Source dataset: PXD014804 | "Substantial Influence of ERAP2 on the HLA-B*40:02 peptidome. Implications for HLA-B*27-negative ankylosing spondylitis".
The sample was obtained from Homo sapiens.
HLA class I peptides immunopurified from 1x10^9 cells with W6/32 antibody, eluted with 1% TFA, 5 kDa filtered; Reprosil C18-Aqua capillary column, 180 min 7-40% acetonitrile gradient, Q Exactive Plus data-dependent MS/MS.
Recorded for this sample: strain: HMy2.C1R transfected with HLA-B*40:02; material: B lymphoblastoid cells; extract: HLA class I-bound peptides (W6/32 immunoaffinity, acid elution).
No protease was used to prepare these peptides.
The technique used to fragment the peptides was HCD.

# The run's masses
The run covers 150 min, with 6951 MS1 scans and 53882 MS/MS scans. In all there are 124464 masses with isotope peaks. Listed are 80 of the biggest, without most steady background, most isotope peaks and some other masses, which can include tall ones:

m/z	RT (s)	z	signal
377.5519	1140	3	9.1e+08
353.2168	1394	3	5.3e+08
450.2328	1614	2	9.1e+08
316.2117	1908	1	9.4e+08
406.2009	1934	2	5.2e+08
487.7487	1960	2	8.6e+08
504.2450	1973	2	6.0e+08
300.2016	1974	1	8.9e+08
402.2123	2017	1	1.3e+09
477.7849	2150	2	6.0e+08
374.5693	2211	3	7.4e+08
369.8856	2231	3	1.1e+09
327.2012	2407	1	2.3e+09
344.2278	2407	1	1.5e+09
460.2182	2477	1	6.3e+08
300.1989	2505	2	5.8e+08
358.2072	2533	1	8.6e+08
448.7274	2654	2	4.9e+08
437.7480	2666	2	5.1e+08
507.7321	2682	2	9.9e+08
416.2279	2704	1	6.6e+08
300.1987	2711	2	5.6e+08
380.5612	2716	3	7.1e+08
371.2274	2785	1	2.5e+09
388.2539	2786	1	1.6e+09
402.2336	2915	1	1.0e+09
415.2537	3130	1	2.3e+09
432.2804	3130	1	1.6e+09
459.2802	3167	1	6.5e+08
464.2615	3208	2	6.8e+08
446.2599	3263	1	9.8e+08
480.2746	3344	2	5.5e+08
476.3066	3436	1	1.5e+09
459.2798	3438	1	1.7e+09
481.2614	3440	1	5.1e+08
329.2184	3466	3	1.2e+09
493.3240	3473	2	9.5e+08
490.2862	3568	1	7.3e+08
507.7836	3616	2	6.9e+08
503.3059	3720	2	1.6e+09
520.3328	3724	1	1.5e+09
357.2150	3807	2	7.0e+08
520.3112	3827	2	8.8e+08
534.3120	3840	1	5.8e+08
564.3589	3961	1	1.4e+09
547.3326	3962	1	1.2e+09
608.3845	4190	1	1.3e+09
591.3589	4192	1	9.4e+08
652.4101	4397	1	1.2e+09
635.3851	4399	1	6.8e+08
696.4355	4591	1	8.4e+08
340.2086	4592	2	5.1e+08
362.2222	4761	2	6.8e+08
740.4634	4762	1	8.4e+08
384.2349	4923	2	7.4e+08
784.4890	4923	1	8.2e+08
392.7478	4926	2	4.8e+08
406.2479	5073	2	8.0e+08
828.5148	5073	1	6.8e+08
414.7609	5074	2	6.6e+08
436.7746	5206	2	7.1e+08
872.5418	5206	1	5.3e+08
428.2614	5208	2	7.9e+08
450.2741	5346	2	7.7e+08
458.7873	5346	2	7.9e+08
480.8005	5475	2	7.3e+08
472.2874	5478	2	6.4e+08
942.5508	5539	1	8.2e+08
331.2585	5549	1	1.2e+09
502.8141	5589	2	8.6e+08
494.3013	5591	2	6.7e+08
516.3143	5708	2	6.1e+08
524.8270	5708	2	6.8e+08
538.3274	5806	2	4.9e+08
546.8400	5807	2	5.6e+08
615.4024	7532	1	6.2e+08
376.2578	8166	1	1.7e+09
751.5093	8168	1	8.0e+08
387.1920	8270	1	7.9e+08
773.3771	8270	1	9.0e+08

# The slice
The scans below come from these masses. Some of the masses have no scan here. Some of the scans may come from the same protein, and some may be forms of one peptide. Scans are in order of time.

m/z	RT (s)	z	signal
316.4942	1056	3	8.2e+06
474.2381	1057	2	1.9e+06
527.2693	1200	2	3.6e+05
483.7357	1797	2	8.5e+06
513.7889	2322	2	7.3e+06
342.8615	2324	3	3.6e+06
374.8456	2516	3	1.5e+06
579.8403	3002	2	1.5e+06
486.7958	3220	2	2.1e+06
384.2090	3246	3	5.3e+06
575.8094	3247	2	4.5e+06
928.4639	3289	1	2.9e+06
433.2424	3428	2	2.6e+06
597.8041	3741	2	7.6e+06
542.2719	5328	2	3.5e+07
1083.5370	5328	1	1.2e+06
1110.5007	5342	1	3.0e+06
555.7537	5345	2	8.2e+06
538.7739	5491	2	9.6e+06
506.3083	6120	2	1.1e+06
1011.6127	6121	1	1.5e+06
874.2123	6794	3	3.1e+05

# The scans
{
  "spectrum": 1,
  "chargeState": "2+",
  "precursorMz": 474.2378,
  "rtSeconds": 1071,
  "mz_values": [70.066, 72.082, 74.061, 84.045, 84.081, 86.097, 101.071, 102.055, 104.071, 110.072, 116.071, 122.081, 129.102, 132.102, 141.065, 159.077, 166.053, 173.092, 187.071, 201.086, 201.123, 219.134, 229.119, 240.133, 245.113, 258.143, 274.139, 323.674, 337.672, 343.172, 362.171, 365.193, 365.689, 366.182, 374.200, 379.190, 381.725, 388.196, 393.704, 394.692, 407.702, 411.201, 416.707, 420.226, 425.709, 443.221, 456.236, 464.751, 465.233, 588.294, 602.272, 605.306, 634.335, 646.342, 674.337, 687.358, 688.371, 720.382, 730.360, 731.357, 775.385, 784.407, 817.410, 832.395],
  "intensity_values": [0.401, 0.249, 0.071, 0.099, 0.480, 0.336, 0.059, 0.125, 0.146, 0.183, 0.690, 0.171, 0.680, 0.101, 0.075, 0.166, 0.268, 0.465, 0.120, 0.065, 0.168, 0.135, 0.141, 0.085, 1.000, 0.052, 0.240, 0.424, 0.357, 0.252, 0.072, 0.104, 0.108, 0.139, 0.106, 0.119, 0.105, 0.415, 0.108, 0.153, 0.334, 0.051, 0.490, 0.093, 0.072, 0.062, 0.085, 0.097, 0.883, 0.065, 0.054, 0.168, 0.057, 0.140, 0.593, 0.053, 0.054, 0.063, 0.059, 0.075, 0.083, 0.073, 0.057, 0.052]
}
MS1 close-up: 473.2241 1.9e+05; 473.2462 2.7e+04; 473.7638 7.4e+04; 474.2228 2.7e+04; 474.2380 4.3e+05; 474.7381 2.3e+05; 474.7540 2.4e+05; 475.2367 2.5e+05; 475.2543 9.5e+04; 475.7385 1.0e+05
Proposed sequence: GERPPHTGP [high]
Source protein: Transmembrane protein PVRIG (PVRIG, Q6DKI7)
Peak identities:
| m/z | ion |
|---|---|
| 465.233 | precursor-H2O²⁺ |
| 116.071 | y1 |
| 674.337 | b6 |
| 416.707 | b8²⁺ |
| 173.092 | y2 |
| 388.196 | b7²⁺ |
| 70.066 | Imm-P |
| 337.672 | b6²⁺ |
| 407.702 | b8-H2O²⁺ |
| 343.172 | b3 |
| 274.139 | y3 |
| 110.072 | Imm-H |
| 605.306 | y6 |
| 159.077 | a2 |
| 646.342 | a6 |
| 102.055 | Imm-E |
| 187.071 | b2 |
| 379.190 | b7-H2O²⁺ |
| 84.045 | Imm-E-H2O |
| 775.385 | b7 |
| 74.061 | Imm-T |
| 411.201 | y4 |

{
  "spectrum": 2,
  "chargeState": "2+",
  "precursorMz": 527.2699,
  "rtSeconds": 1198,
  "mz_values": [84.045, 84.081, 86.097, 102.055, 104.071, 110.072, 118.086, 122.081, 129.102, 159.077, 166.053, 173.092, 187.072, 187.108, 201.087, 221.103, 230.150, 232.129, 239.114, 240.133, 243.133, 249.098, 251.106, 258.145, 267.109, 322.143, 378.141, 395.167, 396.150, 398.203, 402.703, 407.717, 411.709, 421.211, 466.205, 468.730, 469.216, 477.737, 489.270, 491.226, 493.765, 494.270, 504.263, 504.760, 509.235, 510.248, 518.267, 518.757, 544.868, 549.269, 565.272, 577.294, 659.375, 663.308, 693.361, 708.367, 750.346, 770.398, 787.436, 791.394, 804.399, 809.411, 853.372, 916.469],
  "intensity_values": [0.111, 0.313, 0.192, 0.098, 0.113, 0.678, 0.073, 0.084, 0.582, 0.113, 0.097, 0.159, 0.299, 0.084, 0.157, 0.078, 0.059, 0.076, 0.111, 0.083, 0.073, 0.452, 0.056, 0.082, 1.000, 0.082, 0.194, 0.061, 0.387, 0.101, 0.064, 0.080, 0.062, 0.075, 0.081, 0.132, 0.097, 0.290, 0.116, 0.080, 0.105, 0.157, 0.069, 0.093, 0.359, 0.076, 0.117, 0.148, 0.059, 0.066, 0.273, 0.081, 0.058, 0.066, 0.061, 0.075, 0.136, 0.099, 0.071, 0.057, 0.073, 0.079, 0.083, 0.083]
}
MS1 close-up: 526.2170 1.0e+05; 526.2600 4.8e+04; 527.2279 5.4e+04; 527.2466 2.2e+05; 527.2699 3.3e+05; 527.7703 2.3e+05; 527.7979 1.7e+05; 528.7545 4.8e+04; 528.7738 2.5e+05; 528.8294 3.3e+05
Proposed sequence: HEQAVKENV [high]
Source protein: Ninein (NIN, Q8N4C6)
Peak identities:
| m/z | ion |
|---|---|
| 267.109 | b2 |
| 110.072 | Imm-H |
| 249.098 | b2-H2O |
| 84.081 | Imm-K-NH3 |
| 565.272 | b5 |
| 378.141 | b3-NH3 |
| 518.757 | precursor-NH3²⁺ |
| 468.730 | b8²⁺ |
| 518.267 | precursor-H2O²⁺ |
| 489.270 | y4 |
| 84.045 | Imm-E-H2O |
| 239.114 | a2 |
| 770.398 | y7-NH3 |
| 102.055 | Imm-E |
| 240.133 | int KE-H2O |
| 916.469 | y8 |
| 258.145 | int KE |
| 466.205 | b4 |
| 232.129 | y2 |
| 118.086 | y1 |
| 804.399 | b7-H2O |
| 787.436 | y7 |
| 402.703 | b7-H2O²⁺ |
| 411.709 | b7²⁺ |
| 395.167 | b3 |
| 693.361 | b6 |
| 230.150 | int KE-CO |
| 659.375 | y6 |

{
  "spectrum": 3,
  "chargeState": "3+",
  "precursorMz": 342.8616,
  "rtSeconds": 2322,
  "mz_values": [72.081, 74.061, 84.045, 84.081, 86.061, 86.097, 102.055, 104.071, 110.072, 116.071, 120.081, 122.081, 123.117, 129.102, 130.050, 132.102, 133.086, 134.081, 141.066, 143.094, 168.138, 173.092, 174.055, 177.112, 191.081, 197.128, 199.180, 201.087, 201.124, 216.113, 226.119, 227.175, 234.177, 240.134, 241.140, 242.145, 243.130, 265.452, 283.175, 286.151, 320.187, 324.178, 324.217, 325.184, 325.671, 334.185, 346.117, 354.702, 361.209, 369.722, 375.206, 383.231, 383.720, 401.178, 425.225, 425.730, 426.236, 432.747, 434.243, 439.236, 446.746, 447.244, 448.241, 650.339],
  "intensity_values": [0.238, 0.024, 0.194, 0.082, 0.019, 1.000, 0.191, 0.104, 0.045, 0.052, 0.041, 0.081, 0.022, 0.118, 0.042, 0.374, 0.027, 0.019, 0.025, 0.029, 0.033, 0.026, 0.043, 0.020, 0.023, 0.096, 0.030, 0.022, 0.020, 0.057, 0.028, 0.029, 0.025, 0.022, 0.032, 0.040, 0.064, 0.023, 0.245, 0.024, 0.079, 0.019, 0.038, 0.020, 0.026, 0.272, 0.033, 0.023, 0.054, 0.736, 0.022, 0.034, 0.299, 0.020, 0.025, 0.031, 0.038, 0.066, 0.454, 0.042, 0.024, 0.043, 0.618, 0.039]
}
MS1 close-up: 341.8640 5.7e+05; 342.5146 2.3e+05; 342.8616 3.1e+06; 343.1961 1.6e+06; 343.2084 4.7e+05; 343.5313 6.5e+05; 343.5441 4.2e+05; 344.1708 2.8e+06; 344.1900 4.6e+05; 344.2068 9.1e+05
Proposed sequence: RERPQVEL [high]
Source protein: Large ribosomal subunit protein mL40 (MRPL40, Q9NQ50)
Peak identities:
| m/z | ion |
|---|---|
| 86.097 | Imm-L/I |
| 448.241 | b7²⁺ |
| 132.102 | y1 |
| 383.720 | b6²⁺ |
| 334.185 | b5²⁺ |
| 72.081 | Imm-V |
| 84.045 | Imm-E-H2O |
| 102.055 | Imm-E |
| 439.236 | b7-H2O²⁺ |
| 650.339 | b5-NH3 |
| 226.119 | int PQ |
| 325.671 | b5-NH3²⁺ |
| 425.225 | b3-NH3 |
| 286.151 | b2 |
| 375.206 | b6-NH3²⁺ |
| 325.184 | b5-H2O²⁺ |

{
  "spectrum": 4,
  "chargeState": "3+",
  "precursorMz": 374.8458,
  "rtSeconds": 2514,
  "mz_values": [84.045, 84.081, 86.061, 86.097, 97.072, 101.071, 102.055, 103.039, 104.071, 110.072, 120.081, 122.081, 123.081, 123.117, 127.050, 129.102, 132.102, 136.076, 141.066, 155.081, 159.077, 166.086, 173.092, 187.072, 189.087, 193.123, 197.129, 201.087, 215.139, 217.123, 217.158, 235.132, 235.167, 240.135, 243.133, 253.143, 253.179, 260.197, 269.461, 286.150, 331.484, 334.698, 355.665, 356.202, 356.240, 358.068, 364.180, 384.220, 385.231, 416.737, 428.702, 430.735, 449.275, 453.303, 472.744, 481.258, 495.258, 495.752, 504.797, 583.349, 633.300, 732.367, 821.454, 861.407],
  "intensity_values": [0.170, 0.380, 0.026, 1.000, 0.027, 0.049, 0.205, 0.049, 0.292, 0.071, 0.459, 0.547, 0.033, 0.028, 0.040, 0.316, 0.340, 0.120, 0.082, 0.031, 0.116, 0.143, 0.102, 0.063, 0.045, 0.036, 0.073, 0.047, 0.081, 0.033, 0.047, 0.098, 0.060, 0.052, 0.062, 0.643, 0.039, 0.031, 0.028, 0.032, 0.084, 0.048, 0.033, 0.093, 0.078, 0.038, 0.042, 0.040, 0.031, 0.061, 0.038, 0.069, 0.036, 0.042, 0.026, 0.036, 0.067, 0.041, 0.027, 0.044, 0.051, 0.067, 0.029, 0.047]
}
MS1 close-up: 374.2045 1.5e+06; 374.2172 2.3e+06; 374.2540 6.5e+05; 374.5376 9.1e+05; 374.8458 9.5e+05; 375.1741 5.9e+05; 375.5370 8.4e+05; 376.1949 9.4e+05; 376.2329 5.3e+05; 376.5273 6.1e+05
Proposed sequence: KEGHFQETF [fairly high]
Source protein: Breast cancer type 2 susceptibility protein (BRCA2, P51587)
Peak identities:
| m/z | ion |
|---|---|
| 120.081 | Imm-F |
| 84.081 | Imm-K-NH3 |
| 102.055 | Imm-E |
| 84.045 | Imm-E-H2O |
| 166.086 | y1 |
| 110.072 | Imm-H |
| 240.135 | b2-H2O |
| 101.071 | Imm-Q |
| 364.180 | b6²⁺ |
| 428.702 | b7²⁺ |
| 355.665 | b6-NH3²⁺ |

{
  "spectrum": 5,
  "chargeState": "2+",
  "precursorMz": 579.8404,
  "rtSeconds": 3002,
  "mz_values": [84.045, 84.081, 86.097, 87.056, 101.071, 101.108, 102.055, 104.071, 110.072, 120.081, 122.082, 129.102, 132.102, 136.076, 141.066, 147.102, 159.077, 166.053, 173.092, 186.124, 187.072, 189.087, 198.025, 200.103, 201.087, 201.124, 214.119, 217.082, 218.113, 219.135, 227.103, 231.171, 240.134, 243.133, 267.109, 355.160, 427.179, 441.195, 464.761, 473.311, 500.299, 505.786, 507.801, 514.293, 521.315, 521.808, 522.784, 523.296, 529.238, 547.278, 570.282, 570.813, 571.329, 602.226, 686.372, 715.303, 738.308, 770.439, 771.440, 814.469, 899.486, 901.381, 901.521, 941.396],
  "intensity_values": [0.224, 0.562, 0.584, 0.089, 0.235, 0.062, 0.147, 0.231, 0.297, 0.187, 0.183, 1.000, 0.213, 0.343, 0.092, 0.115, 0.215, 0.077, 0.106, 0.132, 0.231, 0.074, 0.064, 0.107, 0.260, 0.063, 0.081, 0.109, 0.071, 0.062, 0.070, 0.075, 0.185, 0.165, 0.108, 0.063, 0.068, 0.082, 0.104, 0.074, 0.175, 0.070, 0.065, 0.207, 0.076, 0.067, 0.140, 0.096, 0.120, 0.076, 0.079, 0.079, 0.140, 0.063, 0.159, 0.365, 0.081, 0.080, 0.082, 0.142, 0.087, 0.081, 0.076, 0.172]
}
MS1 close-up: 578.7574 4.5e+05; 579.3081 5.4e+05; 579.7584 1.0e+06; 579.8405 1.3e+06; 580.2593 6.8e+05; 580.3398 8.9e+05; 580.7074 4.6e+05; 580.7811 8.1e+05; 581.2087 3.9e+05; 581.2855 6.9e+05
Proposed sequence: KELSEVKNVL [high]
Source protein: Golgin-45 (BLZF1, Q9H2G9)
Peak identities:
| m/z | ion |
|---|---|
| 86.097 | Imm-L/I |
| 84.081 | Imm-K-NH3 |
| 84.045 | Imm-E-H2O |
| 132.102 | y1 |
| 514.293 | b9²⁺ |
| 240.134 | b2-H2O |
| 686.372 | b6 |
| 102.055 | Imm-E |
| 814.469 | b7 |
| 571.329 | precursor-NH3²⁺ |
| 464.761 | b8²⁺ |
| 87.056 | Imm-N |
| 770.439 | y7-H2O |
| 570.282 | b5-NH3 |
| 231.171 | y2 |
| 473.311 | y4 |
| 505.786 | b9-NH3²⁺ |
| 101.108 | a1 |

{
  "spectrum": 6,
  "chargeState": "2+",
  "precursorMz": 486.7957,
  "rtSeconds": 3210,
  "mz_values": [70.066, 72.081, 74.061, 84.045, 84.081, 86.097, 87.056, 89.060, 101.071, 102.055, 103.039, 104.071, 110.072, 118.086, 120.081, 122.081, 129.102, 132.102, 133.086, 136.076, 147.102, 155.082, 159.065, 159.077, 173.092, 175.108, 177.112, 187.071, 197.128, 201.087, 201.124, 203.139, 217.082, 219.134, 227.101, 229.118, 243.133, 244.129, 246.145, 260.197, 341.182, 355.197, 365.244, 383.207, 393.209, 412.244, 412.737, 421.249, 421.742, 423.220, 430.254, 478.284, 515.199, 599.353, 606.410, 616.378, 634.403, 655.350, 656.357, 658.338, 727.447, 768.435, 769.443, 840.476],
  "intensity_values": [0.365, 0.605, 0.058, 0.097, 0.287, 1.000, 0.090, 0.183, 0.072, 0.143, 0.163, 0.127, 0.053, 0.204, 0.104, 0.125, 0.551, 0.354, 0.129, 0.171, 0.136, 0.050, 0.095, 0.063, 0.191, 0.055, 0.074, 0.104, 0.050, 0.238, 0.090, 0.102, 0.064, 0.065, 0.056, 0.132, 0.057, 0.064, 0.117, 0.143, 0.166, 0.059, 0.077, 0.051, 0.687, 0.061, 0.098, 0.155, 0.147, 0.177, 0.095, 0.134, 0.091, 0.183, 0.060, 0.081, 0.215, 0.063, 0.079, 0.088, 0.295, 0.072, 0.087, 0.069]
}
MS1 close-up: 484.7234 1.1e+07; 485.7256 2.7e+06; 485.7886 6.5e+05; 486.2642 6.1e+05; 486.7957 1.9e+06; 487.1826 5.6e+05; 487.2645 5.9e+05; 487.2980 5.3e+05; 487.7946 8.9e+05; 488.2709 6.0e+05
Proposed sequence: LERSLKNL [medium] / KEVNKKQV [very low]
The evidence is split between these peptides.
Peak identities under the best match:
| m/z | ion |
|---|---|
| 86.097 | Imm-L/I |
| 132.102 | y1 |
| 727.447 | b6 |
| 84.081 | Imm-K-NH3 |
| 599.353 | b5 |
| 421.249 | b7²⁺ |
| 421.742 | y7-NH3²⁺ |
| 102.055 | Imm-E |
| 478.284 | precursor-NH3²⁺ |
| 229.118 | y2-NH3 |
| 246.145 | y2 |
| 412.737 | b7-NH3²⁺ |
| 84.045 | Imm-E-H2O |
| 430.254 | y7²⁺ |
| 87.056 | Imm-N |
| 412.244 | b7-H2O²⁺ |
| 243.133 | b2 |

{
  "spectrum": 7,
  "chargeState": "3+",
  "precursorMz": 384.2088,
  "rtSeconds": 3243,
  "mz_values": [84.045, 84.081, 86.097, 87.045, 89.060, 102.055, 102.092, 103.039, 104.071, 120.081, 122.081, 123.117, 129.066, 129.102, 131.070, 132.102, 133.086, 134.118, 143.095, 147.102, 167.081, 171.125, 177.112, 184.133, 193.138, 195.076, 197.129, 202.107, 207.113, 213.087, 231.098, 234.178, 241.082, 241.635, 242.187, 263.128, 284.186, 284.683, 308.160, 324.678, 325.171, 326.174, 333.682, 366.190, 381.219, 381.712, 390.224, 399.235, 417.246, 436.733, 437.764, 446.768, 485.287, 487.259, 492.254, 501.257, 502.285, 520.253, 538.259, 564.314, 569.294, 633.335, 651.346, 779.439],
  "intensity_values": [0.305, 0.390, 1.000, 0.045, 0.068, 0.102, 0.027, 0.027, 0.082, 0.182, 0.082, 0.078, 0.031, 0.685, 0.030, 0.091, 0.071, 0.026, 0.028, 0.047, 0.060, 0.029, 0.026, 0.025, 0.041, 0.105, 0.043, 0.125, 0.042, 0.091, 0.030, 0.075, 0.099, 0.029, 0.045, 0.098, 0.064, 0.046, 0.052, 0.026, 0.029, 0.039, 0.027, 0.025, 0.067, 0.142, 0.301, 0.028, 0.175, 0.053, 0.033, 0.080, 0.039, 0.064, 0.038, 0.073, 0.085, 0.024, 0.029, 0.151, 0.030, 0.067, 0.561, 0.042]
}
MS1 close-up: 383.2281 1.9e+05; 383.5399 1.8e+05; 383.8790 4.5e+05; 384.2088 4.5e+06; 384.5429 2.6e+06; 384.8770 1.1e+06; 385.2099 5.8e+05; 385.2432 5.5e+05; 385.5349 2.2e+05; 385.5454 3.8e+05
Proposed sequence: EEIKSFREL [high]
Source protein: Leucine-rich repeat-containing protein 42 (LRRC42, Q9Y546)
Peak identities:
| m/z | ion |
|---|---|
| 86.097 | Imm-L/I |
| 651.346 | y5 |
| 84.081 | Imm-K-NH3 |
| 84.045 | Imm-E-H2O |
| 390.224 | y6²⁺ |
| 120.081 | Imm-F |
| 417.246 | y3 |
| 564.314 | y4 |
| 381.712 | y6-NH3²⁺ |
| 102.055 | a1 |
| 241.082 | b2-H2O |
| 132.102 | y1 |
| 502.285 | y8-H2O²⁺ |
| 446.768 | y7²⁺ |
| 501.257 | b8-H2O²⁺ |
| 381.219 | y6-H2O²⁺ |
| 633.335 | y5-H2O |
| 436.733 | b7-H2O²⁺ |
| 242.187 | int IK |
| 779.439 | y6 |
| 326.174 | y5²⁺ |
| 437.764 | y7-H2O²⁺ |
| 569.294 | b5-H2O |
| 231.098 | a2 |
| 241.635 | b4-H2O²⁺ |
| 399.235 | y3-H2O |
| 520.253 | int SFRE |

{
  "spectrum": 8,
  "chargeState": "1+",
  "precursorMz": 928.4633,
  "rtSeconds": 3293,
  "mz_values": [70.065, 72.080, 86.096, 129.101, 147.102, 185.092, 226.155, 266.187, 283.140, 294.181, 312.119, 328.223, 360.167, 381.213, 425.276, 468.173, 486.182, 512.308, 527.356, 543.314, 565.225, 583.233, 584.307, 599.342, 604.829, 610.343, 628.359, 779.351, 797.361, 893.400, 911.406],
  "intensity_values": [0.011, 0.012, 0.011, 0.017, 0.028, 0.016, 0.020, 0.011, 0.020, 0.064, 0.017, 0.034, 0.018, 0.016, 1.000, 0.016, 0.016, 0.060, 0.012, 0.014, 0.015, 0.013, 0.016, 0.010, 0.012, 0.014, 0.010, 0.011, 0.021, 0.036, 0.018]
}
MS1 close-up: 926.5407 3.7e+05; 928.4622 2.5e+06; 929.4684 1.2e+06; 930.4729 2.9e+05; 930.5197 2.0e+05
Proposed sequence: EEASSPPVL [high]
Source protein: Abnormal spindle-like microcephaly-associated protein (ASPM, Q8IZT6)
Peak identities:
| m/z | ion |
|---|---|
| 425.276 | y4 |
| 294.181 | int PPV |
| 512.308 | y5 |
| 328.223 | y3 |
| 797.361 | b8 |
| 486.182 | b5-H2O |
| 381.213 | int SPPV |
| 185.092 | int SP |
| 583.233 | b6-H2O |
| 72.080 | Imm-V |
| 70.065 | Imm-P |
| 779.351 | b8-H2O |
| 86.096 | Imm-L/I |
| 599.342 | y6 |

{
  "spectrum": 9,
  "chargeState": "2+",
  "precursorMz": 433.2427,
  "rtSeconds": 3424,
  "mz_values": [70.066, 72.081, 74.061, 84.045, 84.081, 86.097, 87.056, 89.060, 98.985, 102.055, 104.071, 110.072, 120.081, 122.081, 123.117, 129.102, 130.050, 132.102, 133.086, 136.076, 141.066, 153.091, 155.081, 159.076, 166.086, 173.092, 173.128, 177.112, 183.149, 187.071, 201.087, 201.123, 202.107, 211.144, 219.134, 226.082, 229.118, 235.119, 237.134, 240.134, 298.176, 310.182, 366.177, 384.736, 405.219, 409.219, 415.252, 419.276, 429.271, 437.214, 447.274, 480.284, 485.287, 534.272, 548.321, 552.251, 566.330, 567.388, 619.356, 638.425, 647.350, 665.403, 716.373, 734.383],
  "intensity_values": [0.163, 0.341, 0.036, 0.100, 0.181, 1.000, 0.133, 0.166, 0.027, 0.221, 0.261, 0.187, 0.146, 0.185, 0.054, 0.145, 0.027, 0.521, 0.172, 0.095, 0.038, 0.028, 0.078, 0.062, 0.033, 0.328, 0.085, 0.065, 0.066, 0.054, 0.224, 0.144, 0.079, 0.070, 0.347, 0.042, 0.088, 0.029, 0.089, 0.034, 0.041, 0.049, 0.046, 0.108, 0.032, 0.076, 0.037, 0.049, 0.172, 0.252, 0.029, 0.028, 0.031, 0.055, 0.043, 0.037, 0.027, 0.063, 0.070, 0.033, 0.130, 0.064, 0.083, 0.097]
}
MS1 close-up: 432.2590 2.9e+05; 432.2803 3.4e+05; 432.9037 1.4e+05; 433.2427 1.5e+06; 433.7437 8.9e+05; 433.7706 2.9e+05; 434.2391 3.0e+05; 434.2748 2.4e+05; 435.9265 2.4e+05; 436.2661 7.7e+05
Proposed sequence: AEVHPISL [high]
Source protein: Breast cancer type 2 susceptibility protein (BRCA2, P51587)
Peak identities:
| m/z | ion |
|---|---|
| 86.097 | Imm-L/I |
| 132.102 | y1 |
| 219.134 | y2 |
| 72.081 | Imm-V |
| 173.092 | a2 |
| 437.214 | b4 |
| 201.087 | b2 |
| 102.055 | Imm-E |
| 110.072 | Imm-H |
| 429.271 | y4 |
| 70.066 | Imm-P |
| 201.123 | y2-H2O |
| 647.350 | b6 |
| 84.045 | Imm-E-H2O |
| 734.383 | b7 |
| 237.134 | int VH |
| 229.118 | int EV |
| 716.373 | b7-H2O |
| 409.219 | a4 |
| 619.356 | a6 |
| 211.144 | int PI |
| 183.149 | int PI-CO |
| 665.403 | y6 |
| 534.272 | b5 |
| 366.177 | int EVH |
| 548.321 | y5-H2O |
| 298.176 | int PIS |
| 447.274 | int VHPI |
| 235.119 | int HP |
| 566.330 | y5 |

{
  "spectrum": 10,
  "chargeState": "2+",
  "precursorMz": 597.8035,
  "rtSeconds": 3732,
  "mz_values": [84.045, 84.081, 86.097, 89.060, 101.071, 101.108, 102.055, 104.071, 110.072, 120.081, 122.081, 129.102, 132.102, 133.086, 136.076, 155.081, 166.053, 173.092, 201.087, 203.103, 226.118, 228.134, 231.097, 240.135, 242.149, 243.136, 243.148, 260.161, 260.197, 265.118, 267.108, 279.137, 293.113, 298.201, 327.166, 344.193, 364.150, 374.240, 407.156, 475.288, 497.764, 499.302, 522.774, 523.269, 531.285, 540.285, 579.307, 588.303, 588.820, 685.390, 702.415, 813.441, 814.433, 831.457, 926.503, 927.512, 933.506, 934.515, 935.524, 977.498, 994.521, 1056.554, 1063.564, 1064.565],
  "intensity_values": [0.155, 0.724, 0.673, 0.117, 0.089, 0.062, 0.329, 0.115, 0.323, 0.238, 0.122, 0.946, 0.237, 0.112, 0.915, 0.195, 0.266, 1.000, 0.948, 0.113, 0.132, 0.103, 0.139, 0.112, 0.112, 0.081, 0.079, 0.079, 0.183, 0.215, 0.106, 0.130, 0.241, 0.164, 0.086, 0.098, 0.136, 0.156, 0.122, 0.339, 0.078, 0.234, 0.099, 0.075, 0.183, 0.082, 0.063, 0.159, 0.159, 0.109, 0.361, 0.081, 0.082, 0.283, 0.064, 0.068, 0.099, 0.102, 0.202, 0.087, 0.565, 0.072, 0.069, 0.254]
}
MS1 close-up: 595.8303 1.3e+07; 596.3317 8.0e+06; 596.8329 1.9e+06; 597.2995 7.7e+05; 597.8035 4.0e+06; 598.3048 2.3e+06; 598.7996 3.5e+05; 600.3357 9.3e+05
Proposed sequence: AEYENLTNKL [high]
Source protein: Ninein (NIN, Q8N4C6)
Peak identities:
| m/z | ion |
|---|---|
| 173.092 | a2 |
| 201.087 | b2 |
| 136.076 | Imm-Y |
| 84.081 | Imm-K-NH3 |
| 86.097 | Imm-L/I |
| 994.521 | y8 |
| 702.415 | y6 |
| 475.288 | y4 |
| 102.055 | Imm-E |
| 831.457 | y7 |
| 293.113 | int EY |
| 132.102 | y1 |
| 265.118 | int EY-CO |
| 260.197 | y2 |
| 374.240 | y3 |
| 84.045 | Imm-E-H2O |
| 364.150 | b3 |
| 407.156 | int YEN |
| 685.390 | y6-NH3 |
| 228.134 | int NL |
| 344.193 | int TNK |
| 977.498 | y8-NH3 |
| 814.433 | y7-NH3 |
| 813.441 | y7-H2O |
| 497.764 | y8²⁺ |
| 101.108 | Imm-K |

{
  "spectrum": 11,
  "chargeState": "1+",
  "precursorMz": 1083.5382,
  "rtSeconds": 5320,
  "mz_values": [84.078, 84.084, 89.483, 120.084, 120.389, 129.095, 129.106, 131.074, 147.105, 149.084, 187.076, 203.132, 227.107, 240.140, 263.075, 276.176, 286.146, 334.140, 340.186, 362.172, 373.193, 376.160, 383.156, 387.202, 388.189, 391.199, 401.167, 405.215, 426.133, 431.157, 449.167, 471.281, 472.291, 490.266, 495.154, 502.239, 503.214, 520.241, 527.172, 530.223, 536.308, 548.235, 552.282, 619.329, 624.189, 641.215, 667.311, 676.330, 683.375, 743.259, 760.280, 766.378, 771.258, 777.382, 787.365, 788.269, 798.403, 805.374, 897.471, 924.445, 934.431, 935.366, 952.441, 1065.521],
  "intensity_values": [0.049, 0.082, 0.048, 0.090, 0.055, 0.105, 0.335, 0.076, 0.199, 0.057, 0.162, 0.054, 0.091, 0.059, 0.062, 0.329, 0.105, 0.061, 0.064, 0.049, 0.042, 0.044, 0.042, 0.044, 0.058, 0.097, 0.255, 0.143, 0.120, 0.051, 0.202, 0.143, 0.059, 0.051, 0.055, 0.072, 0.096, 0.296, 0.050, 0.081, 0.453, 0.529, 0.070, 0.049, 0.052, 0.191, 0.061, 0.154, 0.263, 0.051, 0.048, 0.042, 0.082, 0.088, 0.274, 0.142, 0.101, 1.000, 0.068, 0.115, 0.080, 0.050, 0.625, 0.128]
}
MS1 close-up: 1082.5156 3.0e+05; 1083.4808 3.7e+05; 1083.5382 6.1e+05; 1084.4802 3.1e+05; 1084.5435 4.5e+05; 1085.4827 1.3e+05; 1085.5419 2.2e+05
Proposed sequence: GEVDFKEFI [high]
Source protein: Calcineurin subunit B type 1 (PPP3R1, P63098) (or a close relative)
Peak identities:
| m/z | ion |
|---|---|
| 805.374 | b7 |
| 952.441 | b8 |
| 548.235 | b5 |
| 536.308 | y4 |
| 520.241 | a5 |
| 787.365 | b7-H2O |
| 683.375 | y5 |
| 401.167 | b4 |
| 676.330 | b6 |
| 405.215 | int FKE |
| 1065.521 | precursor-H2O |
| 924.445 | a8 |
| 798.403 | y6 |
| 391.199 | int DFK |
| 777.382 | a7 |
| 530.223 | b5-H2O |
| 934.431 | b8-H2O |
| 552.282 | int FKEF |
| 897.471 | y7 |
| 490.266 | int VDFK |
| 362.172 | int VDF |
| 387.202 | int FKE-H2O |
| 383.156 | b4-H2O |

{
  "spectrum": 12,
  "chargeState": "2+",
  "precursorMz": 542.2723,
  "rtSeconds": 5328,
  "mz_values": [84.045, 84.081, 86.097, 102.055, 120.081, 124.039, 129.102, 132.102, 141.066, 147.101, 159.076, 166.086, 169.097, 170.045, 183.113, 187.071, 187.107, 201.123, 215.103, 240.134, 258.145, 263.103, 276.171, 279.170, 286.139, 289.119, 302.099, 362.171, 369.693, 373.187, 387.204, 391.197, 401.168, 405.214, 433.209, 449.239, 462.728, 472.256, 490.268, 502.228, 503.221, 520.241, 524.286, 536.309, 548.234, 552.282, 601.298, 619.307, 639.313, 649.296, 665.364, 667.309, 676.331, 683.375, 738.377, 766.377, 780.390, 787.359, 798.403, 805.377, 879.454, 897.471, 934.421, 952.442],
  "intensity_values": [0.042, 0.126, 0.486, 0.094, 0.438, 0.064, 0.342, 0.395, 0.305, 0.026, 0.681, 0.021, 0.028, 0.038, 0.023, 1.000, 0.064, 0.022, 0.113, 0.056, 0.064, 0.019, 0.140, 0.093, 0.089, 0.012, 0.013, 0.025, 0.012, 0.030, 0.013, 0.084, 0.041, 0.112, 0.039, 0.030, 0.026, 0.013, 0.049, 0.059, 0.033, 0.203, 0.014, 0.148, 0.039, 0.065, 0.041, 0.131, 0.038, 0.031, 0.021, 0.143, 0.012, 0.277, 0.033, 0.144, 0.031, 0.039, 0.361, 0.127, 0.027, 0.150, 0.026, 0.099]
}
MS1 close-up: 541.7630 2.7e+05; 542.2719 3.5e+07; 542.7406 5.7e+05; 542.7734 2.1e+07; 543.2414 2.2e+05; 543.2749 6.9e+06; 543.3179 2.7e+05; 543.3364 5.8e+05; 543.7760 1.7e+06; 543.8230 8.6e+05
Same neutral mass as scan 11, at another charge and at about the same time. Recurring here: that scan's b5, b6, b7, b8, y4, y5, y6 and y7.
Proposed sequence: GEVDFKEFI [high]
Source protein: Calcineurin subunit B type 1 (PPP3R1, P63098) (or a close relative)
Peak identities:
| m/z | ion |
|---|---|
| 187.071 | b2 |
| 159.076 | a2 |
| 86.097 | Imm-L/I |
| 120.081 | Imm-F |
| 132.102 | y1 |
| 798.403 | y6 |
| 683.375 | y5 |
| 520.241 | a5 |
| 897.471 | y7 |
| 536.309 | y4 |
| 276.171 | int FK |
| 805.377 | b7 |
| 84.081 | Imm-K-NH3 |
| 215.103 | int VD |
| 405.214 | int FKE |
| 952.442 | b8 |
| 102.055 | Imm-E |
| 279.170 | y2 |
| 286.139 | b3 |
| 391.197 | y6-NH3²⁺ |
| 552.282 | int FKEF |
| 187.107 | int VD-CO |
| 258.145 | a3 |
| 490.268 | int VDFK |
| 84.045 | Imm-E-H2O |
| 401.168 | b4 |
| 787.359 | b7-H2O |
| 548.234 | b5 |
| 780.390 | y6-H2O |
| 449.239 | y7²⁺ |
| 879.454 | y7-H2O |
| 362.171 | int VDF |
| 665.364 | y5-H2O |
| 263.103 | int DF |
| 387.204 | int FKE-H2O |
| 676.331 | b6 |

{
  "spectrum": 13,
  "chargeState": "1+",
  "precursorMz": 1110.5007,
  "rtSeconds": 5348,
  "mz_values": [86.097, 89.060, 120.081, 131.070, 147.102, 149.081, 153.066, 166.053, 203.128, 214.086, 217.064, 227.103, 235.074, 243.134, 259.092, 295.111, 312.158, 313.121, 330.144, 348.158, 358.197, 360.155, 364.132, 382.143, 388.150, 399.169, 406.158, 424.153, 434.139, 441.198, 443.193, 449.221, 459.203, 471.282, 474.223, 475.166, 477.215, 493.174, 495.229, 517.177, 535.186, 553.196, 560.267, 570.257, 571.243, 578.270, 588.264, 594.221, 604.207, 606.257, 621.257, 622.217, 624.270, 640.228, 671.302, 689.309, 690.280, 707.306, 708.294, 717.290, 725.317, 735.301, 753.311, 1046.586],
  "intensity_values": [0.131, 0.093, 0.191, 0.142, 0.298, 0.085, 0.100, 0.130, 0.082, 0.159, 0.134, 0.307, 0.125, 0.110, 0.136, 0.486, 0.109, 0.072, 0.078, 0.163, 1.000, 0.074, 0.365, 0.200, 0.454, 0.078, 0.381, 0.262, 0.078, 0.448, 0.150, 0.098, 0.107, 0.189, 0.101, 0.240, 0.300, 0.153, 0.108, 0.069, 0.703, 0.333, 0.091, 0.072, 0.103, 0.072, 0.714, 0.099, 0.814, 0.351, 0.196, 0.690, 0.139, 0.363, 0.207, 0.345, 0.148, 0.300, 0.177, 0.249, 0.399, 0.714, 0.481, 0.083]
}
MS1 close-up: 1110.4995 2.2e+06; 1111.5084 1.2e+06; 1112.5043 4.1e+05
Proposed sequence: EEFM[+15.9949]SLPEL [high]
Source protein: Calcineurin subunit B type 1 (PPP3R1, P63098) (or a close relative)
Peak identities:
| m/z | ion |
|---|---|
| 358.197 | y3 |
| 735.301 | b6-H2O |
| 535.186 | b4-H2O |
| 622.217 | b5-H2O |
| 753.311 | b6 |
| 725.317 | a6 |
| 406.158 | b3 |
| 364.132 | int FM[+15.9949]S-H2O |
| 640.228 | b5 |
| 689.309 | b6-CH4SO |
| 553.196 | b4 |
| 424.153 | int EFM[+15.9949] |
| 382.143 | int FM[+15.9949]S |
| 120.081 | Imm-F |
| 471.282 | y4 |
| 348.158 | int M[+15.9949]SL |
| 259.092 | b2 |
| 86.097 | Imm-L/I |
| 243.134 | y2-H2O |
| 495.229 | int FM[+15.9949]SL |

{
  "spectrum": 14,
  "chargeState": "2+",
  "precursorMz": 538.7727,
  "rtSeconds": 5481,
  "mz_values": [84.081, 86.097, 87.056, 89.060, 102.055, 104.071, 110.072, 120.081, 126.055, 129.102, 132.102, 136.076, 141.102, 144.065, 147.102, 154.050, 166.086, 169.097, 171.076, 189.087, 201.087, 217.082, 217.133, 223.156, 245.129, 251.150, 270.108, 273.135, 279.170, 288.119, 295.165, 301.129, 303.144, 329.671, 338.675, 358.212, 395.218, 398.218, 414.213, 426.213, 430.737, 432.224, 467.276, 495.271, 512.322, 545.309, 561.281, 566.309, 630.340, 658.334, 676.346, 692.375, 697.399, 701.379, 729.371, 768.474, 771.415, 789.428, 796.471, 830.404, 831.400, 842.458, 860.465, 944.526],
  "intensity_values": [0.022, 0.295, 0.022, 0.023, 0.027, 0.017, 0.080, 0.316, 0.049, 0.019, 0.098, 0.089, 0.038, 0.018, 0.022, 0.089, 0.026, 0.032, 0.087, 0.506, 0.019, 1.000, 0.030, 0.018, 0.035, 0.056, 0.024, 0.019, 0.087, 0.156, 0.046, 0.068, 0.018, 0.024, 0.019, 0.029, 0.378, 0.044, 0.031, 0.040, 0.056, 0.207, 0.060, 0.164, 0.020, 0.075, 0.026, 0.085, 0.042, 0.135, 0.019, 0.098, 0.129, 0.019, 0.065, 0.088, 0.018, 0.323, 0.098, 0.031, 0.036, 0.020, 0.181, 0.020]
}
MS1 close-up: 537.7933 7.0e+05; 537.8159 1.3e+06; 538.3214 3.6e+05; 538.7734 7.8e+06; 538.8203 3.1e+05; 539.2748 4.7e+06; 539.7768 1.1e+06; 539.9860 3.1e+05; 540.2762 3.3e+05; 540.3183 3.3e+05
Proposed sequence: SEAPFLHYL [high]
Source protein: Coronin-1A (CORO1A, P31146)
Peak identities:
| m/z | ion |
|---|---|
| 217.082 | b2 |
| 189.087 | a2 |
| 395.218 | y6²⁺ |
| 789.428 | y6 |
| 120.081 | Imm-F |
| 86.097 | Imm-L/I |
| 432.224 | y3 |
| 860.465 | y7 |
| 495.271 | int PFLH |
| 288.119 | b3 |
| 658.334 | int PFLHY |
| 132.102 | y1 |
| 692.375 | y5 |
| 136.076 | Imm-Y |
| 110.072 | Imm-H |
| 545.309 | y4 |
| 301.129 | int HY |
| 430.737 | y7²⁺ |
| 251.150 | int LH |
| 295.165 | y2 |
| 398.218 | int FLH |
| 141.102 | int AP-CO |
| 245.129 | int PF |
| 169.097 | int AP |
| 414.213 | y3-H2O |
| 217.133 | int PF-CO |
| 358.212 | int PFL |
| 102.055 | Imm-E |
| 561.281 | int FLHY |
| 270.108 | b3-H2O |
| 201.087 | int EA |
| 273.135 | int HY-CO |
| 223.156 | int LH-CO |

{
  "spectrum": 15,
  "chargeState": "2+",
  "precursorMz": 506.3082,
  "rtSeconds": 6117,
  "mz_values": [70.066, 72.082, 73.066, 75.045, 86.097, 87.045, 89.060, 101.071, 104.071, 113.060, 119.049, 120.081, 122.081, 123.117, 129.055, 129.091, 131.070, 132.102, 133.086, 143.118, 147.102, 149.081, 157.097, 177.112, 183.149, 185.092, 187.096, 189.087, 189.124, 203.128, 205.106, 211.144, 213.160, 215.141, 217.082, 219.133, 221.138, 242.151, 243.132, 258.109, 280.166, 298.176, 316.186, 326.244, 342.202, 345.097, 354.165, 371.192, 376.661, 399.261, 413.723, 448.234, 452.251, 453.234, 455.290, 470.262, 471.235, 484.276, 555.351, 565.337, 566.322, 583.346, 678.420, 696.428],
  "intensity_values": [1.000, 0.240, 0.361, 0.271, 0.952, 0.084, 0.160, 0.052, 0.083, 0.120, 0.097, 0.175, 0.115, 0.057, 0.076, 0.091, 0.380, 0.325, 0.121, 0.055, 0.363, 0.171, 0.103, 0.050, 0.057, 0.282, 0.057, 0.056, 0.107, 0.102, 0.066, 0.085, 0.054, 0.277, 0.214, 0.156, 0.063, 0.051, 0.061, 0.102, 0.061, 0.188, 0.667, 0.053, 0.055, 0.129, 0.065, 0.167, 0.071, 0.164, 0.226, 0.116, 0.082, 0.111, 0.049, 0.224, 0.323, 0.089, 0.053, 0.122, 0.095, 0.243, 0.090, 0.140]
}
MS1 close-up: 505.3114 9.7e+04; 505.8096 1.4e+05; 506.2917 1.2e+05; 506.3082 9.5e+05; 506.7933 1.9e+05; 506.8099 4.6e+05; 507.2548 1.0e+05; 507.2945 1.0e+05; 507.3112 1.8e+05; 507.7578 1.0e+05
Proposed sequence: QEIVILPSL [high]
Source protein: Spastin (SPAST, Q9UBP0)
Peak identities:
| m/z | ion |
|---|---|
| 70.066 | Imm-P |
| 86.097 | Imm-L/I |
| 316.186 | y3 |
| 132.102 | y1 |
| 185.092 | int PS |
| 215.141 | int EI-CO |
| 583.346 | b5 |
| 72.082 | Imm-V |
| 470.262 | b4 |
| 298.176 | y3-H2O |
| 371.192 | b3 |
| 219.133 | y2 |
| 696.428 | b6 |
| 565.337 | b5-H2O |
| 453.234 | b4-NH3 |
| 157.097 | int PS-CO |
| 258.109 | b2 |
| 566.322 | b5-NH3 |
| 678.420 | b6-H2O |
| 211.144 | int LP |
| 452.251 | b4-H2O |
| 354.165 | b3-NH3 |
| 243.132 | int EI |
| 183.149 | int LP-CO |
| 342.202 | int EIV |
| 213.160 | int IV |
| 326.244 | int IVI |
| 555.351 | a5 |
| 101.071 | a1 |
| 455.290 | int EIVI |

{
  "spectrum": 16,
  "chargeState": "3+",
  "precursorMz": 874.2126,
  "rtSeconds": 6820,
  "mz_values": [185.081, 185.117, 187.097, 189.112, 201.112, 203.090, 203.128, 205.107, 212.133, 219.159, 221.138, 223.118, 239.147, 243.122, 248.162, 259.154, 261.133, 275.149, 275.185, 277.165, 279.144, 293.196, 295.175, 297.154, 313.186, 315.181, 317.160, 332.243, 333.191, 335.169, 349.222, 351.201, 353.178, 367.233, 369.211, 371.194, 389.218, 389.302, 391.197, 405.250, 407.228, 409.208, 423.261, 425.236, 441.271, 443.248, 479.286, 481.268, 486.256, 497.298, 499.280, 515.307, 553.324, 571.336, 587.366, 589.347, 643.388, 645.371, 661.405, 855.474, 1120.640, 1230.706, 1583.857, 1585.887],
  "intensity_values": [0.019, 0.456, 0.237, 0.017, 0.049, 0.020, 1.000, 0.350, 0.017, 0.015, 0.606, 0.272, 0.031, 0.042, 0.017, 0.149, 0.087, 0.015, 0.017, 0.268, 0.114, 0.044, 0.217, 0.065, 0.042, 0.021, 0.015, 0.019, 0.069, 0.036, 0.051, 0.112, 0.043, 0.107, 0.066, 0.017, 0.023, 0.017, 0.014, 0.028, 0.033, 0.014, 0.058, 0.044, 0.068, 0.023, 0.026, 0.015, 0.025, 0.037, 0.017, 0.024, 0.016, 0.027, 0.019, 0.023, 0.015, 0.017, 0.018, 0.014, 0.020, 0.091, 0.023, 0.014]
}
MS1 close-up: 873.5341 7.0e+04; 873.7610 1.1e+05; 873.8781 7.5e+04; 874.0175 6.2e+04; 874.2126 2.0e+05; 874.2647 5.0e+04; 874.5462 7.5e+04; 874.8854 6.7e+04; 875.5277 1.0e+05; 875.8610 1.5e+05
Proposed sequence: unknown

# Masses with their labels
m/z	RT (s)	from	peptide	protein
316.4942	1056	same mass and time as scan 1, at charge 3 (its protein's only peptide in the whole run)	GERPPHTGP	PVRIG (rests on one peptide)
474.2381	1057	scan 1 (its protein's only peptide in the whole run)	GERPPHTGP	PVRIG (rests on one peptide)
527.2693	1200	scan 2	HEQAVKENV	NIN
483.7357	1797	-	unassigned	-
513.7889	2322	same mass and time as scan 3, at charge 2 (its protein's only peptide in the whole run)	RERPQVEL	MRPL40 (rests on one peptide)
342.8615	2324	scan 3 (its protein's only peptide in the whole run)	RERPQVEL	MRPL40 (rests on one peptide)
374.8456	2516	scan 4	KEGHFQETF	BRCA2
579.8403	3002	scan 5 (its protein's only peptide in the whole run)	KELSEVKNVL	BLZF1 (rests on one peptide)
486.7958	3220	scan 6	LERSLKNL (uncertain)	-
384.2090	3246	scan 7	EEIKSFREL	LRRC42
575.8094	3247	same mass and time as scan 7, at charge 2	EEIKSFREL	LRRC42
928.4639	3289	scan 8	EEASSPPVL	ASPM
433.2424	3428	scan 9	AEVHPISL	BRCA2
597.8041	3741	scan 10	AEYENLTNKL	NIN
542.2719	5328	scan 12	GEVDFKEFI	PPP3R1 (or a close relative)
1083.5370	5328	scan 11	GEVDFKEFI	PPP3R1 (or a close relative)
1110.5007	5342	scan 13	EEFM[+15.9949]SLPEL	PPP3R1 (or a close relative)
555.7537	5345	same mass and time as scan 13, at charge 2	EEFM[+15.9949]SLPEL	PPP3R1 (or a close relative)
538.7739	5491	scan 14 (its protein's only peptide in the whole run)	SEAPFLHYL	CORO1A (rests on one peptide)
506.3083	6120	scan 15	QEIVILPSL	SPAST
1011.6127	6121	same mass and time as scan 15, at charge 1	QEIVILPSL	SPAST
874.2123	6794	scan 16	unassigned	-

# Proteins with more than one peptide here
- Scans 2 and 10: 2 peptides of Ninein (NIN, Q8N4C6). These scans cover residues 495-504 and 1074-1082 of its 2090 residues.
- Scans 4 and 9: 2 peptides of Breast cancer type 2 susceptibility protein (BRCA2, P51587). These scans cover residues 1253-1260 and 3151-3159 of its 3418 residues.
- Scans 11, 12 and 13: 2 peptides of Calcineurin subunit B type 1 (PPP3R1, P63098). These scans cover residues 41-49 and 68-76 of its 170 residues. Each could also come from a close relative.